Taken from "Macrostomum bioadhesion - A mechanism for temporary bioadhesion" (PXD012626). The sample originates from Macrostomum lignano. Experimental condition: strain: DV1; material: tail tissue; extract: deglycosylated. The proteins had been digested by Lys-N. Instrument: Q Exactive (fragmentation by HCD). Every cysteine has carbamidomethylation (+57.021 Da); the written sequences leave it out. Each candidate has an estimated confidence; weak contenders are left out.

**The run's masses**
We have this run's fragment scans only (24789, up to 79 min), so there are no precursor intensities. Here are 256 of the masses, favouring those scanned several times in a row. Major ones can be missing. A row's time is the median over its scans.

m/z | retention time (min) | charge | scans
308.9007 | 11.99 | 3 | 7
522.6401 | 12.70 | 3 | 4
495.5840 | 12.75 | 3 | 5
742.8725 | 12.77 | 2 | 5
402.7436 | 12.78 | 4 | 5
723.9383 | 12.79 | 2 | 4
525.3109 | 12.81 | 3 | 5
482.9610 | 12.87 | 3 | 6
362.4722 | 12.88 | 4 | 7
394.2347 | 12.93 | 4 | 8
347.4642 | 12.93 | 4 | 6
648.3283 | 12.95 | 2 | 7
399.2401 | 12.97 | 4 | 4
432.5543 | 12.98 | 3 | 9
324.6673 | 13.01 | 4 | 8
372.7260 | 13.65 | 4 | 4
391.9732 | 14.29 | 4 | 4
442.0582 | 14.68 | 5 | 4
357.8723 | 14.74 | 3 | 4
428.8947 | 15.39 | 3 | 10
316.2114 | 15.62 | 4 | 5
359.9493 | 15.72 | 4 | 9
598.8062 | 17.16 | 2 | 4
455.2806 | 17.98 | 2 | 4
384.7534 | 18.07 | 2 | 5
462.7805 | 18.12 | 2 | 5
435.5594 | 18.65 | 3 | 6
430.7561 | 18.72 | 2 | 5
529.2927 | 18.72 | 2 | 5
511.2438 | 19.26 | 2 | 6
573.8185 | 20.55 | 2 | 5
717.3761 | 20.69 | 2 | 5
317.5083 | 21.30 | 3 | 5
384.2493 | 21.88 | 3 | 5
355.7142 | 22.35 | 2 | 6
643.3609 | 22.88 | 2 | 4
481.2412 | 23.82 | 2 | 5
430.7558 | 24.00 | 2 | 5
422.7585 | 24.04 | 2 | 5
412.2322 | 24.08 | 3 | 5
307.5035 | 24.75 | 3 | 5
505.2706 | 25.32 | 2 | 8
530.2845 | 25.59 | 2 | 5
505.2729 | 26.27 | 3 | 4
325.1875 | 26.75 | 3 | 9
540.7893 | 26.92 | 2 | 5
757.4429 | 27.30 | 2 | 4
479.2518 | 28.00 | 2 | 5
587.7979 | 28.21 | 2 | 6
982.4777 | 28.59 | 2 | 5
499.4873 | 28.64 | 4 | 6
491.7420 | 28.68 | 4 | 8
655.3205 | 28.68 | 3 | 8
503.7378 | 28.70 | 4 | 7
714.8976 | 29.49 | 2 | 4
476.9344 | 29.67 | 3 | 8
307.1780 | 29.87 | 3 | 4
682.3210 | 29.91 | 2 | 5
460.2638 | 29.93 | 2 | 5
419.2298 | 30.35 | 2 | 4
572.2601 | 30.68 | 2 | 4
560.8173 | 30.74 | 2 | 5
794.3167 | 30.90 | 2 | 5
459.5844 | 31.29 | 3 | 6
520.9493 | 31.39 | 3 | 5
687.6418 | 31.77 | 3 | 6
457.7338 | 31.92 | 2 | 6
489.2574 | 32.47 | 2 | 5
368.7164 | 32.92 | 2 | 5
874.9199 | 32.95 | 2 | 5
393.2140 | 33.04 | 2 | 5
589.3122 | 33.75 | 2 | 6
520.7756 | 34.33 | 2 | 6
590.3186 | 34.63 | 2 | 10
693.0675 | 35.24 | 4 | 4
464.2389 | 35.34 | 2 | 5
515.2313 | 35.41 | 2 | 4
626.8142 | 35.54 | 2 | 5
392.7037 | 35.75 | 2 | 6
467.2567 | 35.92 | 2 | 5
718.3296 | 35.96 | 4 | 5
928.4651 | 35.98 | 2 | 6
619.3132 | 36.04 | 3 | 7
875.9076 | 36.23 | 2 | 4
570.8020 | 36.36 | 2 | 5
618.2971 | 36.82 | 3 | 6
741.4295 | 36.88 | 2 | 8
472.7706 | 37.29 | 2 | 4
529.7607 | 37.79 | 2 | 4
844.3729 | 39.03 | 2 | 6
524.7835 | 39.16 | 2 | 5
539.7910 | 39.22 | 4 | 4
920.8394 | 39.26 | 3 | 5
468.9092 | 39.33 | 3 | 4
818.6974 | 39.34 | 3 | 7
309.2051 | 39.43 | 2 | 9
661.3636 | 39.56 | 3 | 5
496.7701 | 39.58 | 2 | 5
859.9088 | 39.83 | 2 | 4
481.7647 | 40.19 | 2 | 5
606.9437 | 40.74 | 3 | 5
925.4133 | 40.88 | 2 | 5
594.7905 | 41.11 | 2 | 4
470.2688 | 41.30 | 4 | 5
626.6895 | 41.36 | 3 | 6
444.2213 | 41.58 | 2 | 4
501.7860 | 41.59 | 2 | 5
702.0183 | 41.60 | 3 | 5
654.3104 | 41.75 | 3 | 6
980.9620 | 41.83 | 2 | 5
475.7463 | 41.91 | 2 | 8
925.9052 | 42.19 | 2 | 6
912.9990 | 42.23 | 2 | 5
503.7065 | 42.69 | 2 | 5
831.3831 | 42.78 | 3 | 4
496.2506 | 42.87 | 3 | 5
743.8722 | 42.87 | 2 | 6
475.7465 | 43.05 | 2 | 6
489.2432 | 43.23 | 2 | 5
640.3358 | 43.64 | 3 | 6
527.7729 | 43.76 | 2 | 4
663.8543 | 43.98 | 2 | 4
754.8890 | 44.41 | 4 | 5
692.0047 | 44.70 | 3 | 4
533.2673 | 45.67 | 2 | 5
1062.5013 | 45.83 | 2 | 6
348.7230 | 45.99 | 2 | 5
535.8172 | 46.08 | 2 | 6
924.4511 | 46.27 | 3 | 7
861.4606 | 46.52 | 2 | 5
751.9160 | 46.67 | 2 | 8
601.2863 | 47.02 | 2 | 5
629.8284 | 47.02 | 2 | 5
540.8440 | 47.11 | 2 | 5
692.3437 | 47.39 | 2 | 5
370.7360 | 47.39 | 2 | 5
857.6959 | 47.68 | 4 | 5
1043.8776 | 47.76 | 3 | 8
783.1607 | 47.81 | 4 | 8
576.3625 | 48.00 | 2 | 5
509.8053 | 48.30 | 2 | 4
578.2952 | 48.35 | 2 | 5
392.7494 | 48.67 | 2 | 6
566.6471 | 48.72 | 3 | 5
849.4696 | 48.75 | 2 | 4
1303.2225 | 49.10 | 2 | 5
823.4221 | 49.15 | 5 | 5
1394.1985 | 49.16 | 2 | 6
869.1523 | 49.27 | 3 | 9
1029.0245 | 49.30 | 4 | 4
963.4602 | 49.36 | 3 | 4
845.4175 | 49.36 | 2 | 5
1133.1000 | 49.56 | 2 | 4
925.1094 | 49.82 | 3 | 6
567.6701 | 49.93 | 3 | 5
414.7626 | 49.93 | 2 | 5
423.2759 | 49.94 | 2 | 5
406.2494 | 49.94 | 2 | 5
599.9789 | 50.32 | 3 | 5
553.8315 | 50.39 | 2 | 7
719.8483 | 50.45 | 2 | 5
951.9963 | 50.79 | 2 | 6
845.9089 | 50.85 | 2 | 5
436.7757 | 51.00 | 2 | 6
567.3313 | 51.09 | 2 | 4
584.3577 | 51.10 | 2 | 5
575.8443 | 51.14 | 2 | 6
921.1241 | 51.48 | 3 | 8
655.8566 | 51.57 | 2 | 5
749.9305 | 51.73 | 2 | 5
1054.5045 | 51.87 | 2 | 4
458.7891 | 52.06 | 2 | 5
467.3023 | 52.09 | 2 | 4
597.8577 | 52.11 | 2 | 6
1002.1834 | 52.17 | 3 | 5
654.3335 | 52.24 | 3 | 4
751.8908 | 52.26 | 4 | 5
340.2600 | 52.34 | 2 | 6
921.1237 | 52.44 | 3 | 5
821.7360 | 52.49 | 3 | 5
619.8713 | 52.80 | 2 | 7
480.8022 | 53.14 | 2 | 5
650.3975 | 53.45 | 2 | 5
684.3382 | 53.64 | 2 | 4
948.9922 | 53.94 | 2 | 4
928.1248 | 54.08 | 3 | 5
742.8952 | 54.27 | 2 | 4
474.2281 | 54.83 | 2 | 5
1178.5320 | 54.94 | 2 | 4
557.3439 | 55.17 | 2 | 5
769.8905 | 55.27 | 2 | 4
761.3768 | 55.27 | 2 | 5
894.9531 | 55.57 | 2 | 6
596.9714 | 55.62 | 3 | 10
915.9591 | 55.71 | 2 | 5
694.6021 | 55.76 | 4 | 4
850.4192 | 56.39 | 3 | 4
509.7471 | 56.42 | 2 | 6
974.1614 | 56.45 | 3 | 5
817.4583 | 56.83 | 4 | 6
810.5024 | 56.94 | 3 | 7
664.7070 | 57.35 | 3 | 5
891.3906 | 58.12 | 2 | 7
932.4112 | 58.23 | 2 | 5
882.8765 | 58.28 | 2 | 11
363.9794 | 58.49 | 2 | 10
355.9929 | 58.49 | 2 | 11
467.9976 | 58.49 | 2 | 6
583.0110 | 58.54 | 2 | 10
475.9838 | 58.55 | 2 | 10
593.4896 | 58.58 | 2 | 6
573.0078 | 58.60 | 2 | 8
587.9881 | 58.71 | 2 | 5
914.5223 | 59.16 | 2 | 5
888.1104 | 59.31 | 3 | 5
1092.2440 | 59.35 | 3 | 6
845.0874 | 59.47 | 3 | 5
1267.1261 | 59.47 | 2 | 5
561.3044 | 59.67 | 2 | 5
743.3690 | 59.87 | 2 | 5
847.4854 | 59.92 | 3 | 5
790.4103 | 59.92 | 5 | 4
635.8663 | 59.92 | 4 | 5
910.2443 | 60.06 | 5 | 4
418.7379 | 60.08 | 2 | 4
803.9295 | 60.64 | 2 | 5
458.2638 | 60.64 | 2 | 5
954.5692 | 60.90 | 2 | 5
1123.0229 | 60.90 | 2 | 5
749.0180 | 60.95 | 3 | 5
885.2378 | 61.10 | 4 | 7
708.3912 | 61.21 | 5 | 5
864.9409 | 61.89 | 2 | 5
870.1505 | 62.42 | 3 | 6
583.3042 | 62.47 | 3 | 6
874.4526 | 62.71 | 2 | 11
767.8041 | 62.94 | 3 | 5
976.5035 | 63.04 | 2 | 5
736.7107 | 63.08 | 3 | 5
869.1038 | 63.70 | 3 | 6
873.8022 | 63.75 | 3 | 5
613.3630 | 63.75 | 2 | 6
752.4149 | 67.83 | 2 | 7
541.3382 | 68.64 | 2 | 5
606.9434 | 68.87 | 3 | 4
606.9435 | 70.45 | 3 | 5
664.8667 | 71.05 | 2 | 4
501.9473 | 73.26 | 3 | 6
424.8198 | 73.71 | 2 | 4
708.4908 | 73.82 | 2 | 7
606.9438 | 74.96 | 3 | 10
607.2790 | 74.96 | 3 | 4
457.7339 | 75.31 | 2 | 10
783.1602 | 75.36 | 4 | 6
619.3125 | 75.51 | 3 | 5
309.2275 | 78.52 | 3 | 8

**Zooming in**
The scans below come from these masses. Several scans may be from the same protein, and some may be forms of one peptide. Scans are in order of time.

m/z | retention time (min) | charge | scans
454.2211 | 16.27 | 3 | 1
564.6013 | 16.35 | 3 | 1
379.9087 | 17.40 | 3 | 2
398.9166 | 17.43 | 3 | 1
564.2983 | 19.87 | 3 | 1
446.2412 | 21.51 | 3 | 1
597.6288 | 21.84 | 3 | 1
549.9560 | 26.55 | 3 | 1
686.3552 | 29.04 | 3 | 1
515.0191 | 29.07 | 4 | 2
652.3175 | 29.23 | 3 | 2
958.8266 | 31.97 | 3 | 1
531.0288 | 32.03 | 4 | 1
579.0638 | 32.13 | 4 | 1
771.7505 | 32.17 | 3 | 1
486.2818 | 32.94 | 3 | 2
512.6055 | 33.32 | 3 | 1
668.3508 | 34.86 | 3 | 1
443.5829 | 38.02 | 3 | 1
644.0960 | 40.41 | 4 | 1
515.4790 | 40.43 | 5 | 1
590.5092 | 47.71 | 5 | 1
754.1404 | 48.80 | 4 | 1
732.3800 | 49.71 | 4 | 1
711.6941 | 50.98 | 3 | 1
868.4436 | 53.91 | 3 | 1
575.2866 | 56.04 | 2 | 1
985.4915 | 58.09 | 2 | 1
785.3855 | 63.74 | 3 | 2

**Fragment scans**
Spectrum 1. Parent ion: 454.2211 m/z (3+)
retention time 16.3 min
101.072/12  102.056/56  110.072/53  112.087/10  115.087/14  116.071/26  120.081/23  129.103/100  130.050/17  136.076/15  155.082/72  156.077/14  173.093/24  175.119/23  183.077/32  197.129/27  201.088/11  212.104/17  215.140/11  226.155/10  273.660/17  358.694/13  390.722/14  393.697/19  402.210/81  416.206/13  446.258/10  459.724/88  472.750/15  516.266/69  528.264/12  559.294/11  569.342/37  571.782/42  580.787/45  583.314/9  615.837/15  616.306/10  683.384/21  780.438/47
Peptide call: EAELDQEQRRS
Match probability: 99%
Other possibilities: none
Source protein: Paramyosin (A0A1I8H9N2)
Assignments:
y4^2	273.660
y6^2	402.210
y7^2	459.724
y8^2	516.266
y9^2	580.787
y10^2	616.306
b2	201.088
y6-NH3^2	393.697
y9-H2O^2	571.782
b2-H2O	183.077
a1	102.056
a2	173.093
imm(Q)	101.072
imm(R-NH3)	112.087

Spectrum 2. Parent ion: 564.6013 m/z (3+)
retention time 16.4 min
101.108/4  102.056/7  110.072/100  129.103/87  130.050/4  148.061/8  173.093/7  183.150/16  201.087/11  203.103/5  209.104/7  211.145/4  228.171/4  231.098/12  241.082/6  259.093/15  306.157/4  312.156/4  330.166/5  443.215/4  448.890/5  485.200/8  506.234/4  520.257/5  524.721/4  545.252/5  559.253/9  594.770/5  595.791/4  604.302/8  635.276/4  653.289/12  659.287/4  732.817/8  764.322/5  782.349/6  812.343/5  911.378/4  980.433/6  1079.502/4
Peptide call: KVTEVSHEEPAHAEE
Match probability: 99%
Other possibilities: none
Source protein: ANK_REP_REGION domain-containing protein (A0A1I8JG15)
Assignments:
y1	148.061
y4	485.200
y6	653.289
y8	911.378
y9^2	524.721
y13^2	732.817
y14^2	782.349
b2	228.171
b9^2	520.257
b11^2	604.302
y1-H2O	130.050
y2-H2O	259.093
y6-H2O	635.276
y7-H2O	764.322
b2-NH3	211.145
b11-NH3^2	595.791
a1	101.108
internal AE-CO	173.093
internal AE	201.087
internal TE-CO	203.103
internal AH	209.104
internal TE	231.098
internal PAH	306.157
internal VTE-H2O	312.156
internal VTE	330.166
internal PAHAE	506.234
imm(E)	102.056
imm(H)	110.072

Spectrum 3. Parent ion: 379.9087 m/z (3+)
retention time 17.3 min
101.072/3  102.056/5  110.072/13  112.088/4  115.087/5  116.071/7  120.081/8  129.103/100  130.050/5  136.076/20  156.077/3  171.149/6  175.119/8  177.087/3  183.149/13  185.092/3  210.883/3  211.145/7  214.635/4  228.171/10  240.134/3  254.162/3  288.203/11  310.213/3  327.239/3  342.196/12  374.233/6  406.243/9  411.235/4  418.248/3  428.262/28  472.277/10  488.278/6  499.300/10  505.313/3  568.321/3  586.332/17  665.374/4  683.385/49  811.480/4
Peptide call: KVVKPSAPRVG
Match probability: 99%
Other possibilities: none
Source protein: Large ribosomal subunit protein eL24 (BOX15_Mlig034119g1, A0A267EZK0)
Assignments:
y4	428.262
y4^2	214.635
y5	499.300
y6	586.332
y7	683.385
y7^2	342.196
y8	811.480
y8^2	406.243
y10^2	505.313
b2	228.171
b3	327.239
y4-NH3	411.235
y6-H2O	568.321
y7-H2O	665.374
b2-NH3	211.145
b3-NH3	310.213
prec-NH3^3	374.233
internal PS	185.092
internal PR	254.162
imm(R-NH3)	112.088

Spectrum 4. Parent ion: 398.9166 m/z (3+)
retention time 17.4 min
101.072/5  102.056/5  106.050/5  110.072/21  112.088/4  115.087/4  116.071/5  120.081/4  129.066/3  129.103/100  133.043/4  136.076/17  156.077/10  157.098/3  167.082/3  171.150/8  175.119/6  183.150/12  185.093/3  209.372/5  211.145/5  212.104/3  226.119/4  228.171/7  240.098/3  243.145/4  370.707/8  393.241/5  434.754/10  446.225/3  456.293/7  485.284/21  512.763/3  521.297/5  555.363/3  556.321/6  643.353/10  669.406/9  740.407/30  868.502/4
Compared with scan 3, the neutral mass is about 57.02 Da heavier. Recurring here: that scan's b2. Shifted by that mass, divided by the ion's charge: that scan's y4 to 485.284 (y5 here), y4^2 to 243.145 (y5^2 here), y5 to 556.321 (y6 here), y6 to 643.353 (y7 here), y7 to 740.407 (y8 here).
Peptide call: KVVKPSAPRVGG
Match probability: 99%
Other possibilities: none
Source protein: Large ribosomal subunit protein eL24 (BOX15_Mlig034119g1, A0A267EZK0)
Assignments:
y5	485.284
y5^2	243.145
y6	556.321
y7	643.353
y8	740.407
y8^2	370.707
y9	868.502
y9^2	434.754
b2	228.171
b2-NH3	211.145
prec-NH3^3	393.241
imm(R-NH3)	112.088

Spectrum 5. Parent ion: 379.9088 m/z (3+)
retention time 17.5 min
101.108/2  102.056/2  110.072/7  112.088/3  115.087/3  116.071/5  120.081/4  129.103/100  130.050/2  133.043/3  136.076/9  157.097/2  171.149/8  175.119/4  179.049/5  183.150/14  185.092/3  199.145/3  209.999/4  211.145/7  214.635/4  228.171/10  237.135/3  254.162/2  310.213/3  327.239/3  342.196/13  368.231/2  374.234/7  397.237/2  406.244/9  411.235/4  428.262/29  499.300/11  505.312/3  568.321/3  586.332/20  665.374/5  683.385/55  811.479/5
Same precursor as scan 3 and at about the same time. Shared peaks include scan 3's y4^2, y5, y6, y7, y7^2, y8, y8^2 and y10^2.
Peptide call: KVVKPSAPRVG
Match probability: 99%
Other possibilities: none
Source protein: Large ribosomal subunit protein eL24 (BOX15_Mlig034119g1, A0A267EZK0)
Assignments:
y4	428.262
y4^2	214.635
y5	499.300
y6	586.332
y7	683.385
y7^2	342.196
y8	811.479
y8^2	406.244
y10^2	505.312
b2	228.171
b3	327.239
y2-H2O	157.097
y4-NH3	411.235
y6-H2O	568.321
y7-H2O	665.374
y8-H2O^2	397.237
b2-NH3	211.145
b3-NH3	310.213
a1	101.108
prec-NH3^3	374.234
internal VV-CO	171.149
internal PS	185.092
internal VV	199.145
internal PR	254.162
imm(R-NH3)	112.088

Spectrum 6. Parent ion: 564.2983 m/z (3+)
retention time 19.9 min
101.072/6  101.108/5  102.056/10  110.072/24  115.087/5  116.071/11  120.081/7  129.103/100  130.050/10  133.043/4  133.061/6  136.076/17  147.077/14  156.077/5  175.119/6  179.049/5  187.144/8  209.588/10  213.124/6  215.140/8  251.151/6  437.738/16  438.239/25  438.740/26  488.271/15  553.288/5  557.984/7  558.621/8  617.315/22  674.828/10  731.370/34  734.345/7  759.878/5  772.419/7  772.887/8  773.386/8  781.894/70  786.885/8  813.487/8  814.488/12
Peptide call: KTLDEETRSRTNIQ
Match probability: 99%
Other possibilities: none
Source protein: Paramyosin (A0A1I8H9N2)
Assignments:
y1	147.077
y8^2	488.271
y10^2	617.315
y11^2	674.828
y12^2	731.370
y13^2	781.894
y1-NH3	130.050
y13-H2O^2	772.887
y13-NH3^2	773.386
b2-NH3	213.124
a1	101.108
prec-NH3^3	558.621
imm(Q)	101.072
imm(E)	102.056

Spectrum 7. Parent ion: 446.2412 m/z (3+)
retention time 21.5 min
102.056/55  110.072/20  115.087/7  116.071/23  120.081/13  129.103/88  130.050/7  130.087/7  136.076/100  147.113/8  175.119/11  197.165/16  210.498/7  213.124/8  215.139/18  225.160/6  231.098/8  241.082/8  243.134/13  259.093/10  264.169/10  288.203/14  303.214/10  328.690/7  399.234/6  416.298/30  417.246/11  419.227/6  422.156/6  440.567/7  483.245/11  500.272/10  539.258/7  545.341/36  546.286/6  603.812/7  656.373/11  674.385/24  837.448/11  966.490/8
Peptide call: KIEEYEEIRK
Match probability: 99%
Other possibilities: none
Source protein: Paramyosin (A0A1I8H9N2)
Assignments:
y1	147.113
y2	303.214
y3	416.298
y4	545.341
y5	674.385
y6	837.448
y6^2	419.227
y7	966.490
b4	500.272
y1-H2O	129.103
y1-NH3	130.087
y4-H2O^2	264.169
y5-H2O	656.373
y5-H2O^2	328.690
b2-NH3	225.160
b4-NH3	483.245
prec-NH3^3	440.567
internal IE-CO	215.139
internal EE-CO	231.098
internal EE-H2O	241.082
internal IE	243.134
internal EE	259.093
internal EIR	399.234
internal EEY	422.156
imm(E)	102.056
imm(Y)	136.076

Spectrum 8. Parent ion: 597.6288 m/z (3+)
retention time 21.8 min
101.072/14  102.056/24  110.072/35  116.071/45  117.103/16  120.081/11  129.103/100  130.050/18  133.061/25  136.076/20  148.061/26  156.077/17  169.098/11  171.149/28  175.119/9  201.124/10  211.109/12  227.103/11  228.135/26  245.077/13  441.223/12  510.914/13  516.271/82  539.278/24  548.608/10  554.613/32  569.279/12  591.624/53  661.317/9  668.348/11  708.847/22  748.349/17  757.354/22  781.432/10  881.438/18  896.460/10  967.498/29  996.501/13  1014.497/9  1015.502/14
Peptide call: EDISERERSRASNLE
Match probability: 50%
Other possibilities: none
Source protein: Paramyosin (A0A1I8H9N2), if the peptide is right
Assignments:
y1	148.061
y13^3	516.271
y14^3	554.613
b2	245.077
b12^2	708.847
y1-H2O	130.050
b13-NH3^2	757.354
a1	102.056
prec-H2O^3	591.624

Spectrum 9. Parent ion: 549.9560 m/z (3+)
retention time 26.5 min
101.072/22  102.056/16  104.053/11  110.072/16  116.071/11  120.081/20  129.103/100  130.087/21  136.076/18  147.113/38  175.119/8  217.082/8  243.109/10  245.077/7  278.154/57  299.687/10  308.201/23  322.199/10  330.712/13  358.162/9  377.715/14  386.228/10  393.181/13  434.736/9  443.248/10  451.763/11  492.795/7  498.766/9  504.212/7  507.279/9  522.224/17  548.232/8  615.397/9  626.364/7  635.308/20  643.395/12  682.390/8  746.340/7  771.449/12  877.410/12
Peptide call: KARSSLQNQLEDMK
Match probability: 99%
Other possibilities: none
Source protein: Paramyosin (A0A1I8H9N2)
Assignments:
y1	147.113
y2	278.154
y3	393.181
y4	522.224
y5	635.308
y7	877.410
b6	643.395
b6^2	322.199
b7	771.449
b7^2	386.228
b8^2	443.248
b9^2	507.279
y1-H2O	129.103
y1-NH3	130.087
y4-H2O	504.212
y6-NH3	746.340
b6-NH3	626.364
b7-NH3^2	377.715
b8-NH3^2	434.736
b9-NH3^2	498.766
a6	615.397
internal ED-CO	217.082
internal QN	243.109
internal ED	245.077
internal LED	358.162
imm(Q)	101.072
imm(E)	102.056
imm(M)	104.053

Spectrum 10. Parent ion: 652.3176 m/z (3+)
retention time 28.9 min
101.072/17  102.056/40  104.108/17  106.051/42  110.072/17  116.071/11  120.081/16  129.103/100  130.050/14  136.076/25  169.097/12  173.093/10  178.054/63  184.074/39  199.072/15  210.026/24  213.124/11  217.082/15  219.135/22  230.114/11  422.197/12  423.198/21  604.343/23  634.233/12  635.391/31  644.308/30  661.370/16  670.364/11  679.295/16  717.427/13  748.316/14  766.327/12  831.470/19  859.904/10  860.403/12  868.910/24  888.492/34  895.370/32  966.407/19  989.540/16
Peptide call: KYEEESEATGNLRTQLS
Match probability: 99%
Other possibilities: none
Source protein: Paramyosin (A0A1I8H9N2)
Assignments:
y1	106.051
y2	219.135
y5	604.343
y6	717.427
y7	831.470
y8	888.492
y9	989.540
b5	679.295
b6	766.327
b7	895.370
b8	966.407
b15^2	868.910
b6-H2O	748.316
b15-H2O^2	859.904
b15-NH3^2	860.403
internal ATG	230.114
imm(Q)	101.072
imm(E)	102.056
imm(Y)	136.076

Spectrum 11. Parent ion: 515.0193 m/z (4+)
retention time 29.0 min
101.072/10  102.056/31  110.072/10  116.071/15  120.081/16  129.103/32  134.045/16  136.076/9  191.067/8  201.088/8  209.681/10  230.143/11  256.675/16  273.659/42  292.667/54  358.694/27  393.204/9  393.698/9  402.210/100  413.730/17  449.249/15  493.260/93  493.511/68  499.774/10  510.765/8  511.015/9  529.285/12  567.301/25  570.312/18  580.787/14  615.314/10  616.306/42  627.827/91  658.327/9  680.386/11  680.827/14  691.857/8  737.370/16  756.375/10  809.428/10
Relative to scan 1, this peptide measures about 696.41 Da heavier. Recurring here: that scan's y4^2, y6^2, y9^2 and y10^2.
Peptide call: GRVRDLEAELDQEQRRS
Match probability: 99%
Other possibilities: none
Source protein: Paramyosin (A0A1I8H9N2)
Assignments:
y4^2	273.659
y6^2	402.210
y9^2	580.787
y10^2	616.306
y11^2	680.827
y12^2	737.370
y15^3	615.314
b5^2	292.667
b7^2	413.730
b8^2	449.249
b10^2	570.312
b11^2	627.827
b12^2	691.857
b13^2	756.375
y4-NH3	529.285
y5-NH3	658.327
y6-H2O^2	393.204
y6-NH3^2	393.698
b5-NH3	567.301
b6-NH3	680.386
b7-NH3	809.428
prec-NH3^4	510.765
internal EA	201.088
imm(Q)	101.072
imm(E)	102.056
prec-NH3^4 iso1	511.015

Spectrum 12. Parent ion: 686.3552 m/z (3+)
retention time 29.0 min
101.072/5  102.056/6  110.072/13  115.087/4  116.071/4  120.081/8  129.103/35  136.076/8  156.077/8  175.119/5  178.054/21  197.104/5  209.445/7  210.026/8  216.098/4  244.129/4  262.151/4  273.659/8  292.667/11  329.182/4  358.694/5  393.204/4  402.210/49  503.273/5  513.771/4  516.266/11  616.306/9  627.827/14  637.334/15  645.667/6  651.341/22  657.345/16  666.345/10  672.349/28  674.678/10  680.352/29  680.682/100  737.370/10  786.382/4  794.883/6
The same neutral mass as scan 11, at another charge and at about the same time. Recurring here: that scan's b5^2, b11^2, y4^2, y6^2, y10^2 and y12^2.
Peptide call: GRVRDLEAELDQEQRRS
Match probability: 90%
Other possibilities: none
Source protein: Paramyosin (A0A1I8H9N2)
Assignments:
y2	262.151
y4^2	273.659
y6^2	402.210
y8^2	516.266
y10^2	616.306
y12^2	737.370
y13^2	794.883
b5^2	292.667
b9^2	513.771
b11^2	627.827
y5-H2O	657.345
y6-NH3	786.382
y6-H2O^2	393.204
b2-NH3	197.104
prec-H2O^3	680.352
prec-NH3^3	680.682
imm(Q)	101.072
imm(E)	102.056

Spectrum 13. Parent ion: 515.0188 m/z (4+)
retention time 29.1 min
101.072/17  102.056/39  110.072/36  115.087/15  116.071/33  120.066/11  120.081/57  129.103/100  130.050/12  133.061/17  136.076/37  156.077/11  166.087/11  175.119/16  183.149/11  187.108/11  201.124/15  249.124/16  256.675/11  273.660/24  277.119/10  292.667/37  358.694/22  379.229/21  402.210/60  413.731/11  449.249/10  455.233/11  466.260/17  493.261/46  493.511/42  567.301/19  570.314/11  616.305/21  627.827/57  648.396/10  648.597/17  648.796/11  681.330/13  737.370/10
The same precursor as scan 11 and at about the same time. Recurring here: scan 11's b7^2, b8^2, b10^2, b11^2, y4^2, y6^2, y10^2 and y12^2.
Peptide call: GRVRDLEAELDQEQRRS
Match probability: 90%
Other possibilities: none
Source protein: Paramyosin (A0A1I8H9N2)
Assignments:
y4^2	273.660
y6^2	402.210
y10^2	616.305
y12^2	737.370
b5^2	292.667
b7^2	413.731
b8^2	449.249
b10^2	570.314
b11^2	627.827
b5-NH3	567.301
imm(Q)	101.072
imm(E)	102.056

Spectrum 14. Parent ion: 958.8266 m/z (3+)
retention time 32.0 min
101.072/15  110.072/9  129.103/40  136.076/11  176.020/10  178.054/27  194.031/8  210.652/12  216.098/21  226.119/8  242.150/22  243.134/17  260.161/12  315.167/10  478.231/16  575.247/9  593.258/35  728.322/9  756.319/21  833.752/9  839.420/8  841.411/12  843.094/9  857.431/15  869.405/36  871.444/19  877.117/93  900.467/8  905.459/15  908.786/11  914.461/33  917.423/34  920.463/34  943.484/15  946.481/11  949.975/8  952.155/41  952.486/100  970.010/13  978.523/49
Peptide call: KDLQTSEDRRNQLERENAQLTSQL with an M+2 precursor
Match probability: 60%
Other possibilities: none
Source protein: Paramyosin (A0A1I8H9N2), if the peptide is right
Assignments:
y2	260.161
y15^2	900.467
y16^2	978.523
y21^3	839.420
y22^3	877.117
b8	917.423
b14^2	857.431
y2-H2O	242.150
y2-NH3	243.134
y16-NH3^2	970.010
b2-H2O	226.119
prec-H2O^3	952.155
prec-NH3^3	952.486
imm(Q)	101.072

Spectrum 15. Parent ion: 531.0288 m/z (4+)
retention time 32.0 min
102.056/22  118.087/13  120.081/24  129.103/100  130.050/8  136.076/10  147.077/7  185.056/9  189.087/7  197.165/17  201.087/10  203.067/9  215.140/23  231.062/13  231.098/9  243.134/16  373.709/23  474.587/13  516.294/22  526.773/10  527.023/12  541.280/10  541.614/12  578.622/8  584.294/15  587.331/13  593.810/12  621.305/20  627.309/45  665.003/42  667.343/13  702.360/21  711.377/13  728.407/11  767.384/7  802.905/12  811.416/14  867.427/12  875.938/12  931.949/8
Peptide call: KLEEAEAFATREGRRMVQ
Match probability: 90%
Other possibilities: none
Source protein: Paramyosin (A0A1I8H9N2)
Assignments:
y1	147.077
y6^2	373.709
y12^2	711.377
y12^3	474.587
y14^2	811.416
y14^3	541.280
y15^2	875.938
y15^3	584.294
y16^3	627.309
y17^3	665.003
y1-NH3	130.050
y10-NH3^2	593.810
y11-NH3^2	667.343
y13-NH3^2	767.384
y14-NH3^2	802.905
y15-NH3^2	867.427
y16-NH3^2	931.949
prec-NH3^4	526.773
internal EA	201.087
internal LE-CO	215.140
internal LE	243.134
imm(E)	102.056
imm(F)	120.081
prec-NH3^4 iso1	527.023
y14^3 iso1	541.614

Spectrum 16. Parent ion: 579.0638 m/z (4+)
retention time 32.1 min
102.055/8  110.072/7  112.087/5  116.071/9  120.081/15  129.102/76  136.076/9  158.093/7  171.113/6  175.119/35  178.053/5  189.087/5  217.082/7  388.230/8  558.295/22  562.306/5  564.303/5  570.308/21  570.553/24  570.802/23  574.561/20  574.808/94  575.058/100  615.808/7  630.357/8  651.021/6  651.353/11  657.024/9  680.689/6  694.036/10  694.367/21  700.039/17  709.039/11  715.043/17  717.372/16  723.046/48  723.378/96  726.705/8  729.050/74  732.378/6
Peptide call: KSELEARLRDREAELENVR
Match probability: 99%
Other possibilities: none
Source protein: Paramyosin (A0A1I8H9N2)
Assignments:
y1	175.119
y3	388.230
y5	630.357
y9^2	558.295
y10^2	615.808
y16^3	657.024
y17^3	700.039
y18^3	729.050
b17^3	680.689
y1-NH3	158.093
prec-H2O^4	574.561
prec-NH3^4	574.808
imm(E)	102.055
imm(R-NH3)	112.087
prec-NH3^4 iso1	575.058

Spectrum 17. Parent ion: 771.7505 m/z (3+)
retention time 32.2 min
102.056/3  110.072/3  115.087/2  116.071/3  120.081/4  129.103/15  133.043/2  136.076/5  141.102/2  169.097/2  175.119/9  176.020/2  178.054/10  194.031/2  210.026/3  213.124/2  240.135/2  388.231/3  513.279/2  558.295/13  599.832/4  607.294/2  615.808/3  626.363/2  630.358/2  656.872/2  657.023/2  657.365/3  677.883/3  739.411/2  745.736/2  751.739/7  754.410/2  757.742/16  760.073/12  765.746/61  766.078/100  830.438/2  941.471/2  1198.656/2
The same neutral mass as scan 16, at another charge and at about the same time. Shared peaks include scan 16's y1, y3, y5, y9^2, y10^2 and y16^3.
Peptide call: KSELEARLRDREAELENVR
Match probability: 90%
Other possibilities: none
Source protein: Paramyosin (A0A1I8H9N2)
Assignments:
y1	175.119
y3	388.231
y5	630.358
y7	830.438
y9^2	558.295
y10^2	615.808
y16^3	657.023
b10	1198.656
b10^2	599.832
b11^2	677.883
y8-H2O	941.471
y10-NH3^2	607.294
prec-H2O^3	765.746
prec-NH3^3	766.078
imm(E)	102.056

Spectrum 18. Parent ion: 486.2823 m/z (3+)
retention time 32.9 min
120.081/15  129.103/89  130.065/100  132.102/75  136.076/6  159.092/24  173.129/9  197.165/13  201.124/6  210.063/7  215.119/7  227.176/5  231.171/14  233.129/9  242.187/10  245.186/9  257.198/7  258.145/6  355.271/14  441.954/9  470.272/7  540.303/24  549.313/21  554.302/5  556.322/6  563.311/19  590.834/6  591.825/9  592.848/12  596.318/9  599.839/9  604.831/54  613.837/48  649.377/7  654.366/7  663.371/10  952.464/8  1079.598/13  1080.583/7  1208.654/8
Peptide call: KKNPREVSWTVL
Match probability: 90%
Other possibilities: none
Source protein: Large ribosomal subunit protein eL24 (BOX15_Mlig034119g1, A0A267EZK0)
Assignments:
y1	132.102
y2	231.171
b2	257.198
b2^2	129.103
b8^2	470.272
b9^2	563.311
b10^2	613.837
b11^2	663.371
b9-H2O^2	554.302
b10-H2O	1208.654
b10-H2O^2	604.831
b11-H2O^2	654.366
internal TV-CO	173.129
internal TV	201.124
imm(W)	159.092

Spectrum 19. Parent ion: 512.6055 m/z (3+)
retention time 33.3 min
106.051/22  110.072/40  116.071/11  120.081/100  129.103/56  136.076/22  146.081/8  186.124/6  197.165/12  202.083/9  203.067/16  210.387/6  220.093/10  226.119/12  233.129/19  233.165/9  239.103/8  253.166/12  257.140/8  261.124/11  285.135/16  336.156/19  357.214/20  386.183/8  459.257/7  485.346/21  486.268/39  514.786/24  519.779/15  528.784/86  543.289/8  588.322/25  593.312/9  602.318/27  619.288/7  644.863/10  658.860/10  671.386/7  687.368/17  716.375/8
Peptide call: IRTDGKTFHFLNS
Match probability: 99%
Other possibilities: none
Source protein: Large ribosomal subunit protein eL24 (BOX15_Mlig034119g1, A0A267EZK0)
Assignments:
y1	106.051
y2	220.093
b3^2	186.124
b4	486.268
b5	543.289
b6	671.386
b9^2	528.784
b10^2	602.318
b11^2	658.860
y2-H2O	202.083
y2-NH3	203.067
b2-NH3	253.166
b9-H2O^2	519.779
b10-H2O^2	593.312
internal FH-CO	257.140
internal FH	285.135
internal TFH	386.183
imm(H)	110.072
imm(F)	120.081

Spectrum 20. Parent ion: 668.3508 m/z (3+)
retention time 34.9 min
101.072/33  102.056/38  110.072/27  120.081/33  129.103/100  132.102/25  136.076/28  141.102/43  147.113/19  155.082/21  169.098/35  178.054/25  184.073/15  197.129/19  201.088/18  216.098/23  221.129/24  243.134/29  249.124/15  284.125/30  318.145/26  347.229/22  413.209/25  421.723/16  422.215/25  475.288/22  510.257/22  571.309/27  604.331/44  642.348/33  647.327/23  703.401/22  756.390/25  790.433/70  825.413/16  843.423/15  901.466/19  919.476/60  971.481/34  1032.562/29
Peptide call: KELEAANSQLESVEQTVK
Match probability: 99%
Other possibilities: none
Source protein: Paramyosin (A0A1I8H9N2)
Assignments:
y1	147.113
y3	347.229
y4	475.288
y5	604.331
y6	703.401
y7	790.433
y8	919.476
y9	1032.562
b5	571.309
b6	642.348
b7	756.390
b8	843.423
b8^2	422.215
b9	971.481
y1-H2O	129.103
y8-H2O	901.466
b8-H2O	825.413
b8-H2O^2	413.209
internal EA	201.088
internal SQ	216.098
internal EL	243.134
imm(Q)	101.072
imm(E)	102.056

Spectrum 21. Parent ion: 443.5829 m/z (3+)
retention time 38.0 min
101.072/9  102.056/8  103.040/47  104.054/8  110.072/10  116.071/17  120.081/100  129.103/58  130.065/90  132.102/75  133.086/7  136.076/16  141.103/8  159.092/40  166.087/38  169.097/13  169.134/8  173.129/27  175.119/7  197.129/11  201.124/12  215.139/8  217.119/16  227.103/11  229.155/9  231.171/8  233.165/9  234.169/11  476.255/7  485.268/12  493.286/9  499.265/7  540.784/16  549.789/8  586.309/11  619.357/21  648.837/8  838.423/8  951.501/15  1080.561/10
Compared with scan 18, the neutral mass is about 128.10 Da lighter. The peaks in common include scan 18's y1 and y2. Shifted by that mass, divided by the ion's charge: that scan's b9^2 to 499.265 (b8^2 here), b10^2 to 549.789 (b9^2 here).
Peptide call: KNPREVSWTVL
Match probability: 90%
Other possibilities: none
Source protein: Large ribosomal subunit protein eL24 (BOX15_Mlig034119g1, A0A267EZK0)
Assignments:
y1	132.102
y2	231.171
b8^2	499.265
b9^2	549.789
b9-H2O	1080.561
b9-H2O^2	540.784
imm(E)	102.056
imm(W)	159.092

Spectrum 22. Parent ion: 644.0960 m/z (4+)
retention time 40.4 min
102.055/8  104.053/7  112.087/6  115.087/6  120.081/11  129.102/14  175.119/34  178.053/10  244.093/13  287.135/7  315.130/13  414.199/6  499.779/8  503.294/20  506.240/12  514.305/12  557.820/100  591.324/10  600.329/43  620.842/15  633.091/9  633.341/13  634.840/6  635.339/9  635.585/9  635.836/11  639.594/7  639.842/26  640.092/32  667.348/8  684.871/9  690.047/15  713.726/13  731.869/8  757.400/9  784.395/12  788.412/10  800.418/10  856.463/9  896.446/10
Peptide call: KRRAAAQSELEQVRTTLEAMER
Match probability: 90%
Other possibilities: none
Source protein: Paramyosin (A0A1I8H9N2)
Assignments:
y1	175.119
y4	506.240
y11^2	667.348
y12^2	731.869
y13^2	788.412
y15^2	896.446
b9^2	499.779
b11^2	620.842
b12^2	684.871
b18^3	690.047
b19^3	713.726
b20^3	757.400
b21^3	800.418
y2-NH3	287.135
prec-H2O^4	639.594
prec-NH3^4	639.842
imm(E)	102.055
imm(M)	104.053
imm(R-NH3)	112.087
prec-NH3^4 iso1	640.092

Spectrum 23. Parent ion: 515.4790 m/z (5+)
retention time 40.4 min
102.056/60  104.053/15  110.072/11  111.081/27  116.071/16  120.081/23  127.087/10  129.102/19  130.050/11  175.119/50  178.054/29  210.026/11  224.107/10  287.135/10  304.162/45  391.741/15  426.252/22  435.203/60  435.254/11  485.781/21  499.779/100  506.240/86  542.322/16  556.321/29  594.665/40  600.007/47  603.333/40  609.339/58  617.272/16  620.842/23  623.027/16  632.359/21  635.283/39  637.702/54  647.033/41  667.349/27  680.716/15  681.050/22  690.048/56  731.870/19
Same neutral mass as scan 22, at another charge and at about the same time. The peaks in common include that scan's b9^2, b11^2, b18^3, y1, y4, y11^2 and y12^2.
Peptide call: KRRAAAQSELEQVRTTLEAMER
Match probability: 99%
Other possibilities: none
Source protein: Paramyosin (A0A1I8H9N2)
Assignments:
y1	175.119
y2	304.162
y3	435.203
y4	506.240
y5	635.283
y11^2	667.349
y12^2	731.870
b7^2	391.741
b8^2	435.254
b9^2	499.779
b10^2	556.321
b11^2	620.842
b16^3	609.339
b17^3	647.033
b18^3	690.048
y2-NH3	287.135
y5-H2O	617.272
b8-H2O^2	426.252
imm(E)	102.056
imm(M)	104.053

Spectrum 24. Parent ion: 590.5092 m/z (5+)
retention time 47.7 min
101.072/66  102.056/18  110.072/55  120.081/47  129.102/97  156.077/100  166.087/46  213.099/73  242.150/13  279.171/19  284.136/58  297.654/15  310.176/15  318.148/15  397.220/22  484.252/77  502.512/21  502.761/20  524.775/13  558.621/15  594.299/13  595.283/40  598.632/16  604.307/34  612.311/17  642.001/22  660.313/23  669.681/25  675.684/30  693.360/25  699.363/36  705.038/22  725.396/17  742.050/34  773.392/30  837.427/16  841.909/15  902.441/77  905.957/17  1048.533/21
Peptide call: KSAEAELRETSSRLDHLTAQLQSLAGH
Match probability: 90%
Other possibilities: none
Source protein: Paramyosin (A0A1I8H9N2)
Assignments:
y1	156.077
y2	213.099
y3	284.136
y4	397.220
y5	484.252
y6	612.311
y7	725.396
b15^2	837.427
b15^3	558.621
b16^2	905.957
b16^3	604.307
b17^3	642.001
b18^3	675.684
b19^2	1048.533
b19^3	699.363
b20^3	742.050
y6-H2O	594.299
y6-NH3	595.283
y6-H2O^2	297.654
internal QL	242.150
imm(Q)	101.072
imm(E)	102.056
imm(H)	110.072

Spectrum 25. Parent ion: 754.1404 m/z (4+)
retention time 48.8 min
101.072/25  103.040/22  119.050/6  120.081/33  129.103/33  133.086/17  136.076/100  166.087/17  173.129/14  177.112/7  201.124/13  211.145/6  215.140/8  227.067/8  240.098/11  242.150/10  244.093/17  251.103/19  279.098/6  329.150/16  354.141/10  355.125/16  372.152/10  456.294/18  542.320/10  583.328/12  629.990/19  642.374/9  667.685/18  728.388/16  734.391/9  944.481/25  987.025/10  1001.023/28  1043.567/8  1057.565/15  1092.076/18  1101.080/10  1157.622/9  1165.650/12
Peptide call: KTLDEETRSRTNIQSQLISLQQDYF
Match probability: 90%
Other possibilities: none
Source protein: Paramyosin (A0A1I8H9N2)
Assignments:
y1	166.087
y2	329.150
b16^2	944.481
b16^3	629.990
b17^2	1001.023
b17^3	667.685
b18^2	1057.565
b19^2	1101.080
b19^3	734.391
b20^2	1157.622
b19-H2O^2	1092.076
internal IS-CO	173.129
internal IS	201.124
internal TL	215.140
internal IQ	242.150
internal QD	244.093
internal DY-CO	251.103
internal DY	279.098
internal QQD	372.152
imm(Q)	101.072
imm(F)	120.081
imm(Y)	136.076

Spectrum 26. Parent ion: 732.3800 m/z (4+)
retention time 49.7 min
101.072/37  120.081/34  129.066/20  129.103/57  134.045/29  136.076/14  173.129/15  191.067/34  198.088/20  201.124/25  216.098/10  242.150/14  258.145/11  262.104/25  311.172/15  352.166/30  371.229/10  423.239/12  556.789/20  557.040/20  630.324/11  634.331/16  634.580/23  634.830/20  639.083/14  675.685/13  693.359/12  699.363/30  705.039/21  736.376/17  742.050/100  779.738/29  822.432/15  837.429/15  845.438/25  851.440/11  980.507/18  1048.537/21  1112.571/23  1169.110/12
Peptide call: KSAEAELRETSSRLDHLTAQLQSLAGD
Match probability: 90%
Other possibilities: none
Source protein: a variant or close relative of Paramyosin (A0A1I8H9N2)
Assignments:
y1	134.045
y2	191.067
y3	262.104
b15^2	837.429
b18^3	675.685
b19^2	1048.537
b19^3	699.363
b20^2	1112.571
b20^3	742.050
b21^2	1169.110
b21^3	779.738
b22^3	822.432
b23^3	851.440
internal LAG	242.150
imm(Q)	101.072

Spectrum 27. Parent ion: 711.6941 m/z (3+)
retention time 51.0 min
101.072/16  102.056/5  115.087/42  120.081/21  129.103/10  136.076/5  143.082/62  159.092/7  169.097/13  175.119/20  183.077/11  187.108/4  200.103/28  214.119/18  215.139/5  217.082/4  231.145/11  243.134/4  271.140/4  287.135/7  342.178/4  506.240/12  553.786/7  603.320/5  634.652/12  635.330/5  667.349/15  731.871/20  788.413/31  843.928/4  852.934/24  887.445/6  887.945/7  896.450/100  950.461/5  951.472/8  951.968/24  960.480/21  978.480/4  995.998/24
Relative to scan 22, the neutral mass is about 440.29 Da lighter. Recurring here: that scan's y1, y4, y11^2, y12^2, y13^2 and y15^2.
Peptide call: AAAQSELEQVRTTLEAMER
Match probability: 99%
Other possibilities: none
Source protein: Paramyosin (A0A1I8H9N2)
Assignments:
y1	175.119
y4	506.240
y8	950.461
y9^2	553.786
y10^2	603.320
y11^2	667.349
y12^2	731.871
y13^2	788.413
y14^2	852.934
y15^2	896.450
y16^2	960.480
y17^2	995.998
b2	143.082
b3	214.119
b4	342.178
y2-NH3	287.135
y14-H2O^2	843.928
y15-H2O^2	887.445
y15-NH3^2	887.945
y16-H2O^2	951.472
y16-NH3^2	951.968
a2	115.087
internal AQ	200.103
internal TL	215.139
internal SE	217.082
internal EL	243.134
internal AAQ	271.140
imm(Q)	101.072
imm(E)	102.056

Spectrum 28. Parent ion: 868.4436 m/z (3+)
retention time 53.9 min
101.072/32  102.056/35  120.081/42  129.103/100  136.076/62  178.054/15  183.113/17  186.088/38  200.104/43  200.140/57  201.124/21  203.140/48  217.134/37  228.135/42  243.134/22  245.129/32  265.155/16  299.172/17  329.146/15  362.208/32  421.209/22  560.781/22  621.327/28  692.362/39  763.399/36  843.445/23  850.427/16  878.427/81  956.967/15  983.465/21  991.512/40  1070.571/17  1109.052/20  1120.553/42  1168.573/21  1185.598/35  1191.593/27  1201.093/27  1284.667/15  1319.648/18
Peptide call: KYESLAADLEAQVDNLNRANANLA
Match probability: 99%
Other possibilities: none
Source protein: Paramyosin (A0A1I8H9N2)
Assignments:
y2	203.140
y8	843.445
y10	1070.571
y11	1185.598
y12	1284.667
b3	421.209
b5	621.327
b6	692.362
b7	763.399
b8	878.427
b9	991.512
b10	1120.553
b10^2	560.781
b11	1191.593
b12	1319.648
b22^2	1201.093
y3-H2O	299.172
y11-NH3	1168.573
a8	850.427
internal SL-H2O	183.113
internal AN	186.088
internal AQ	200.104
internal QV-CO	200.140
internal SL	201.124
internal QV	228.135
internal LE	243.134
internal EAQ	329.146
imm(Q)	101.072
imm(E)	102.056
imm(Y)	136.076

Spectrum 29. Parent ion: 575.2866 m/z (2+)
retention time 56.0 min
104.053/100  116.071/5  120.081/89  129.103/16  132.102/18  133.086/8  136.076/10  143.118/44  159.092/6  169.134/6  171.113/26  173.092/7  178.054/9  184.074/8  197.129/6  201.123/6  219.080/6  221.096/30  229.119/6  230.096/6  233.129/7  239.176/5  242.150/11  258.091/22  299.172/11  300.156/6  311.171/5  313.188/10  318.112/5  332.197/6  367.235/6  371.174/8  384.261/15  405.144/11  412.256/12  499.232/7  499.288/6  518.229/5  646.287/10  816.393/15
Peptide call: AVAGLSMADLMA
Match probability: 99%
Other possibilities: none
Source protein: Large ribosomal subunit protein eL24 (BOX15_Mlig034119g1, A0A267EZK0)
Assignments:
y2	221.096
b2	171.113
b3	242.150
b4	299.172
b5	412.256
b6	499.288
b9	816.393
a2	143.118
a5	384.261
internal LS	201.123
internal SM	219.080
internal DL	229.119
internal ADL	300.156
internal MAD	318.112
internal SMAD	405.144
imm(M)	104.053

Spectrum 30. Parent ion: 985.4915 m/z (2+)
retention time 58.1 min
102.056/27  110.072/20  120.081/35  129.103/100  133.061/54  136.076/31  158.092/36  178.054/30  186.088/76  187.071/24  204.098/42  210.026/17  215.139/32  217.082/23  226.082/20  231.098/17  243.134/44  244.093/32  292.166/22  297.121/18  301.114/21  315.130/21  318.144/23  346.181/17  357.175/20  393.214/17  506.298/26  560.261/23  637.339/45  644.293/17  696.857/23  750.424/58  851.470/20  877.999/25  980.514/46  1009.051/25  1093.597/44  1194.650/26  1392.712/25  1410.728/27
Peptide call: KYTLMITELTSELENAN
Match probability: 99%
Other possibilities: none
Source protein: Paramyosin (A0A1I8H9N2)
Assignments:
y1	133.061
y2	204.098
y3	318.144
b2	292.166
b3	393.214
b4	506.298
b5	637.339
b6	750.424
b7	851.470
b8	980.514
b9	1093.597
b10	1194.650
b12	1410.728
y2-H2O	186.088
y2-NH3	187.071
y3-NH3	301.114
b12-H2O	1392.712
b12-H2O^2	696.857
internal TL	215.139
internal SE	217.082
internal EN-H2O	226.082
internal TE	231.098
internal EL	243.134
internal EN	244.093
internal ENA-H2O	297.121
internal ENA	315.130
internal TLM	346.181
internal LEN	357.175
imm(E)	102.056
imm(Y)	136.076

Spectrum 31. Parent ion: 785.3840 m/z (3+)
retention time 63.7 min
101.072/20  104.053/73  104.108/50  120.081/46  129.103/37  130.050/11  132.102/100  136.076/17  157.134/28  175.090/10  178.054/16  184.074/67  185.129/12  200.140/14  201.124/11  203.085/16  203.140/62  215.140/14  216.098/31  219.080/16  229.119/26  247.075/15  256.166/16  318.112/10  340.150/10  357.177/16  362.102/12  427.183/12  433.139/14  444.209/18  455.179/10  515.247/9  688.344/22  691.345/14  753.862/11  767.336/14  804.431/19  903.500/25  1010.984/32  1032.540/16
Peptide call: KDKTSMLVEIDDMASQLDMAI
Match probability: 90%
Other possibilities: none
Source protein: Paramyosin (A0A1I8H9N2)
Assignments:
y1	132.102
y2	203.140
b6	691.345
b7	804.431
b8	903.500
b9	1032.540
b12^2	688.344
b13^2	753.862
b18^2	1010.984
y2-H2O	185.129
internal DMA	318.112
internal QLD	357.177
internal DDM	362.102
internal DDMA	433.139
internal SQLD	444.209
imm(Q)	101.072
imm(M)	104.053

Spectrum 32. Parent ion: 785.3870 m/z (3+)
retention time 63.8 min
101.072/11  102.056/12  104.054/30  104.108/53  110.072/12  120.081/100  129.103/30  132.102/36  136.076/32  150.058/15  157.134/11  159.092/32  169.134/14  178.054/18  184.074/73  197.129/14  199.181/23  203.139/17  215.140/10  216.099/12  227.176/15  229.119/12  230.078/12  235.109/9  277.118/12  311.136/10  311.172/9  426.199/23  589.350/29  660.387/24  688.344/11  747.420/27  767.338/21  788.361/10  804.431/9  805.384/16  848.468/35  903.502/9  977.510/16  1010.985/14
Same precursor as scan 31 and at about the same time. Shared peaks include that scan's b7, b8, b12^2, b18^2, y1 and y2.
Peptide call: KDKTSMLVEIDDMASQLDMAI
Match probability: 90%
Other possibilities: none
Source protein: Paramyosin (A0A1I8H9N2)
Assignments:
y1	132.102
y2	203.139
b7	804.431
b8	903.502
b12^2	688.344
b18^2	1010.985
imm(Q)	101.072
imm(E)	102.056
imm(M)	104.054

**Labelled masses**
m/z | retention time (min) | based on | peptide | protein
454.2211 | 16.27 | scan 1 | EAELDQEQRRS | Paramyosin (A0A1I8H9N2)
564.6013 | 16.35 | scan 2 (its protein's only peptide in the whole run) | KVTEVSHEEPAHAEE | ANK_REP_REGION domain-containing protein (A0A1I8JG15) (rests on one peptide)
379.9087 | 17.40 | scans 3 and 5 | KVVKPSAPRVG | Large ribosomal subunit protein eL24 (A0A267EZK0)
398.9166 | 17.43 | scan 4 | KVVKPSAPRVGG | Large ribosomal subunit protein eL24 (A0A267EZK0)
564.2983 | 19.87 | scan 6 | KTLDEETRSRTNIQ | Paramyosin (A0A1I8H9N2)
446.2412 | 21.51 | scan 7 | KIEEYEEIRK | Paramyosin (A0A1I8H9N2)
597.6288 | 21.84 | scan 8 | EDISERERSRASNLE (only a guess) | Paramyosin (A0A1I8H9N2), if the peptide is right
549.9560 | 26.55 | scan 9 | KARSSLQNQLEDMK | Paramyosin (A0A1I8H9N2)
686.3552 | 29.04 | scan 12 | GRVRDLEAELDQEQRRS | Paramyosin (A0A1I8H9N2)
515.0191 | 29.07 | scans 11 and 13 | GRVRDLEAELDQEQRRS | Paramyosin (A0A1I8H9N2)
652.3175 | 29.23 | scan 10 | KYEEESEATGNLRTQLS | Paramyosin (A0A1I8H9N2)
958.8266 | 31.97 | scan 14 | KDLQTSEDRRNQLERENAQLTSQL with an M+2 precursor (uncertain) | Paramyosin (A0A1I8H9N2), if the peptide is right
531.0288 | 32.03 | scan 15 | KLEEAEAFATREGRRMVQ | Paramyosin (A0A1I8H9N2)
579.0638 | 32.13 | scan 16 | KSELEARLRDREAELENVR | Paramyosin (A0A1I8H9N2)
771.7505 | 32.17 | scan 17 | KSELEARLRDREAELENVR | Paramyosin (A0A1I8H9N2)
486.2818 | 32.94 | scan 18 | KKNPREVSWTVL | Large ribosomal subunit protein eL24 (A0A267EZK0)
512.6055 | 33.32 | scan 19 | IRTDGKTFHFLNS | Large ribosomal subunit protein eL24 (A0A267EZK0)
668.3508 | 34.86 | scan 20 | KELEAANSQLESVEQTVK | Paramyosin (A0A1I8H9N2)
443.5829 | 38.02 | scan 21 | KNPREVSWTVL | Large ribosomal subunit protein eL24 (A0A267EZK0)
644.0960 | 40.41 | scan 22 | KRRAAAQSELEQVRTTLEAMER | Paramyosin (A0A1I8H9N2)
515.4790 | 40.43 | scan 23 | KRRAAAQSELEQVRTTLEAMER | Paramyosin (A0A1I8H9N2)
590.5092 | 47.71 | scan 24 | KSAEAELRETSSRLDHLTAQLQSLAGH | Paramyosin (A0A1I8H9N2)
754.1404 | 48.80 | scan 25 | KTLDEETRSRTNIQSQLISLQQDYF | Paramyosin (A0A1I8H9N2)
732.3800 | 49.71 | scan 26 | KSAEAELRETSSRLDHLTAQLQSLAGD | a variant or close relative of Paramyosin (A0A1I8H9N2)
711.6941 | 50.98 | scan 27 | AAAQSELEQVRTTLEAMER | Paramyosin (A0A1I8H9N2)
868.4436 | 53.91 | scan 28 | KYESLAADLEAQVDNLNRANANLA | Paramyosin (A0A1I8H9N2)
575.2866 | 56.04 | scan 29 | AVAGLSMADLMA | Large ribosomal subunit protein eL24 (A0A267EZK0)
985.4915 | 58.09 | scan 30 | KYTLMITELTSELENAN | Paramyosin (A0A1I8H9N2)
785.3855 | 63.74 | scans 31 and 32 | KDKTSMLVEIDDMASQLDMAI | Paramyosin (A0A1I8H9N2)

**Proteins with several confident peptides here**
- Scans 1, 6, 7, 9, 10, 11, 12, 13, 15, 16, 17, 20, 22, 23, 24, 25, 26, 27, 28, 30, 31 and 32: 17 peptides of Paramyosin (A0A1I8H9N2) or of its close relatives. Scans 8 and 14 may belong here too.
- Scans 3, 4, 5, 18, 19, 21 and 29: 6 peptides of Large ribosomal subunit protein eL24 (BOX15_Mlig034119g1, A0A267EZK0). These scans cover residues 27-39, 48-59, 86-97 and 152-163 of its 165 residues.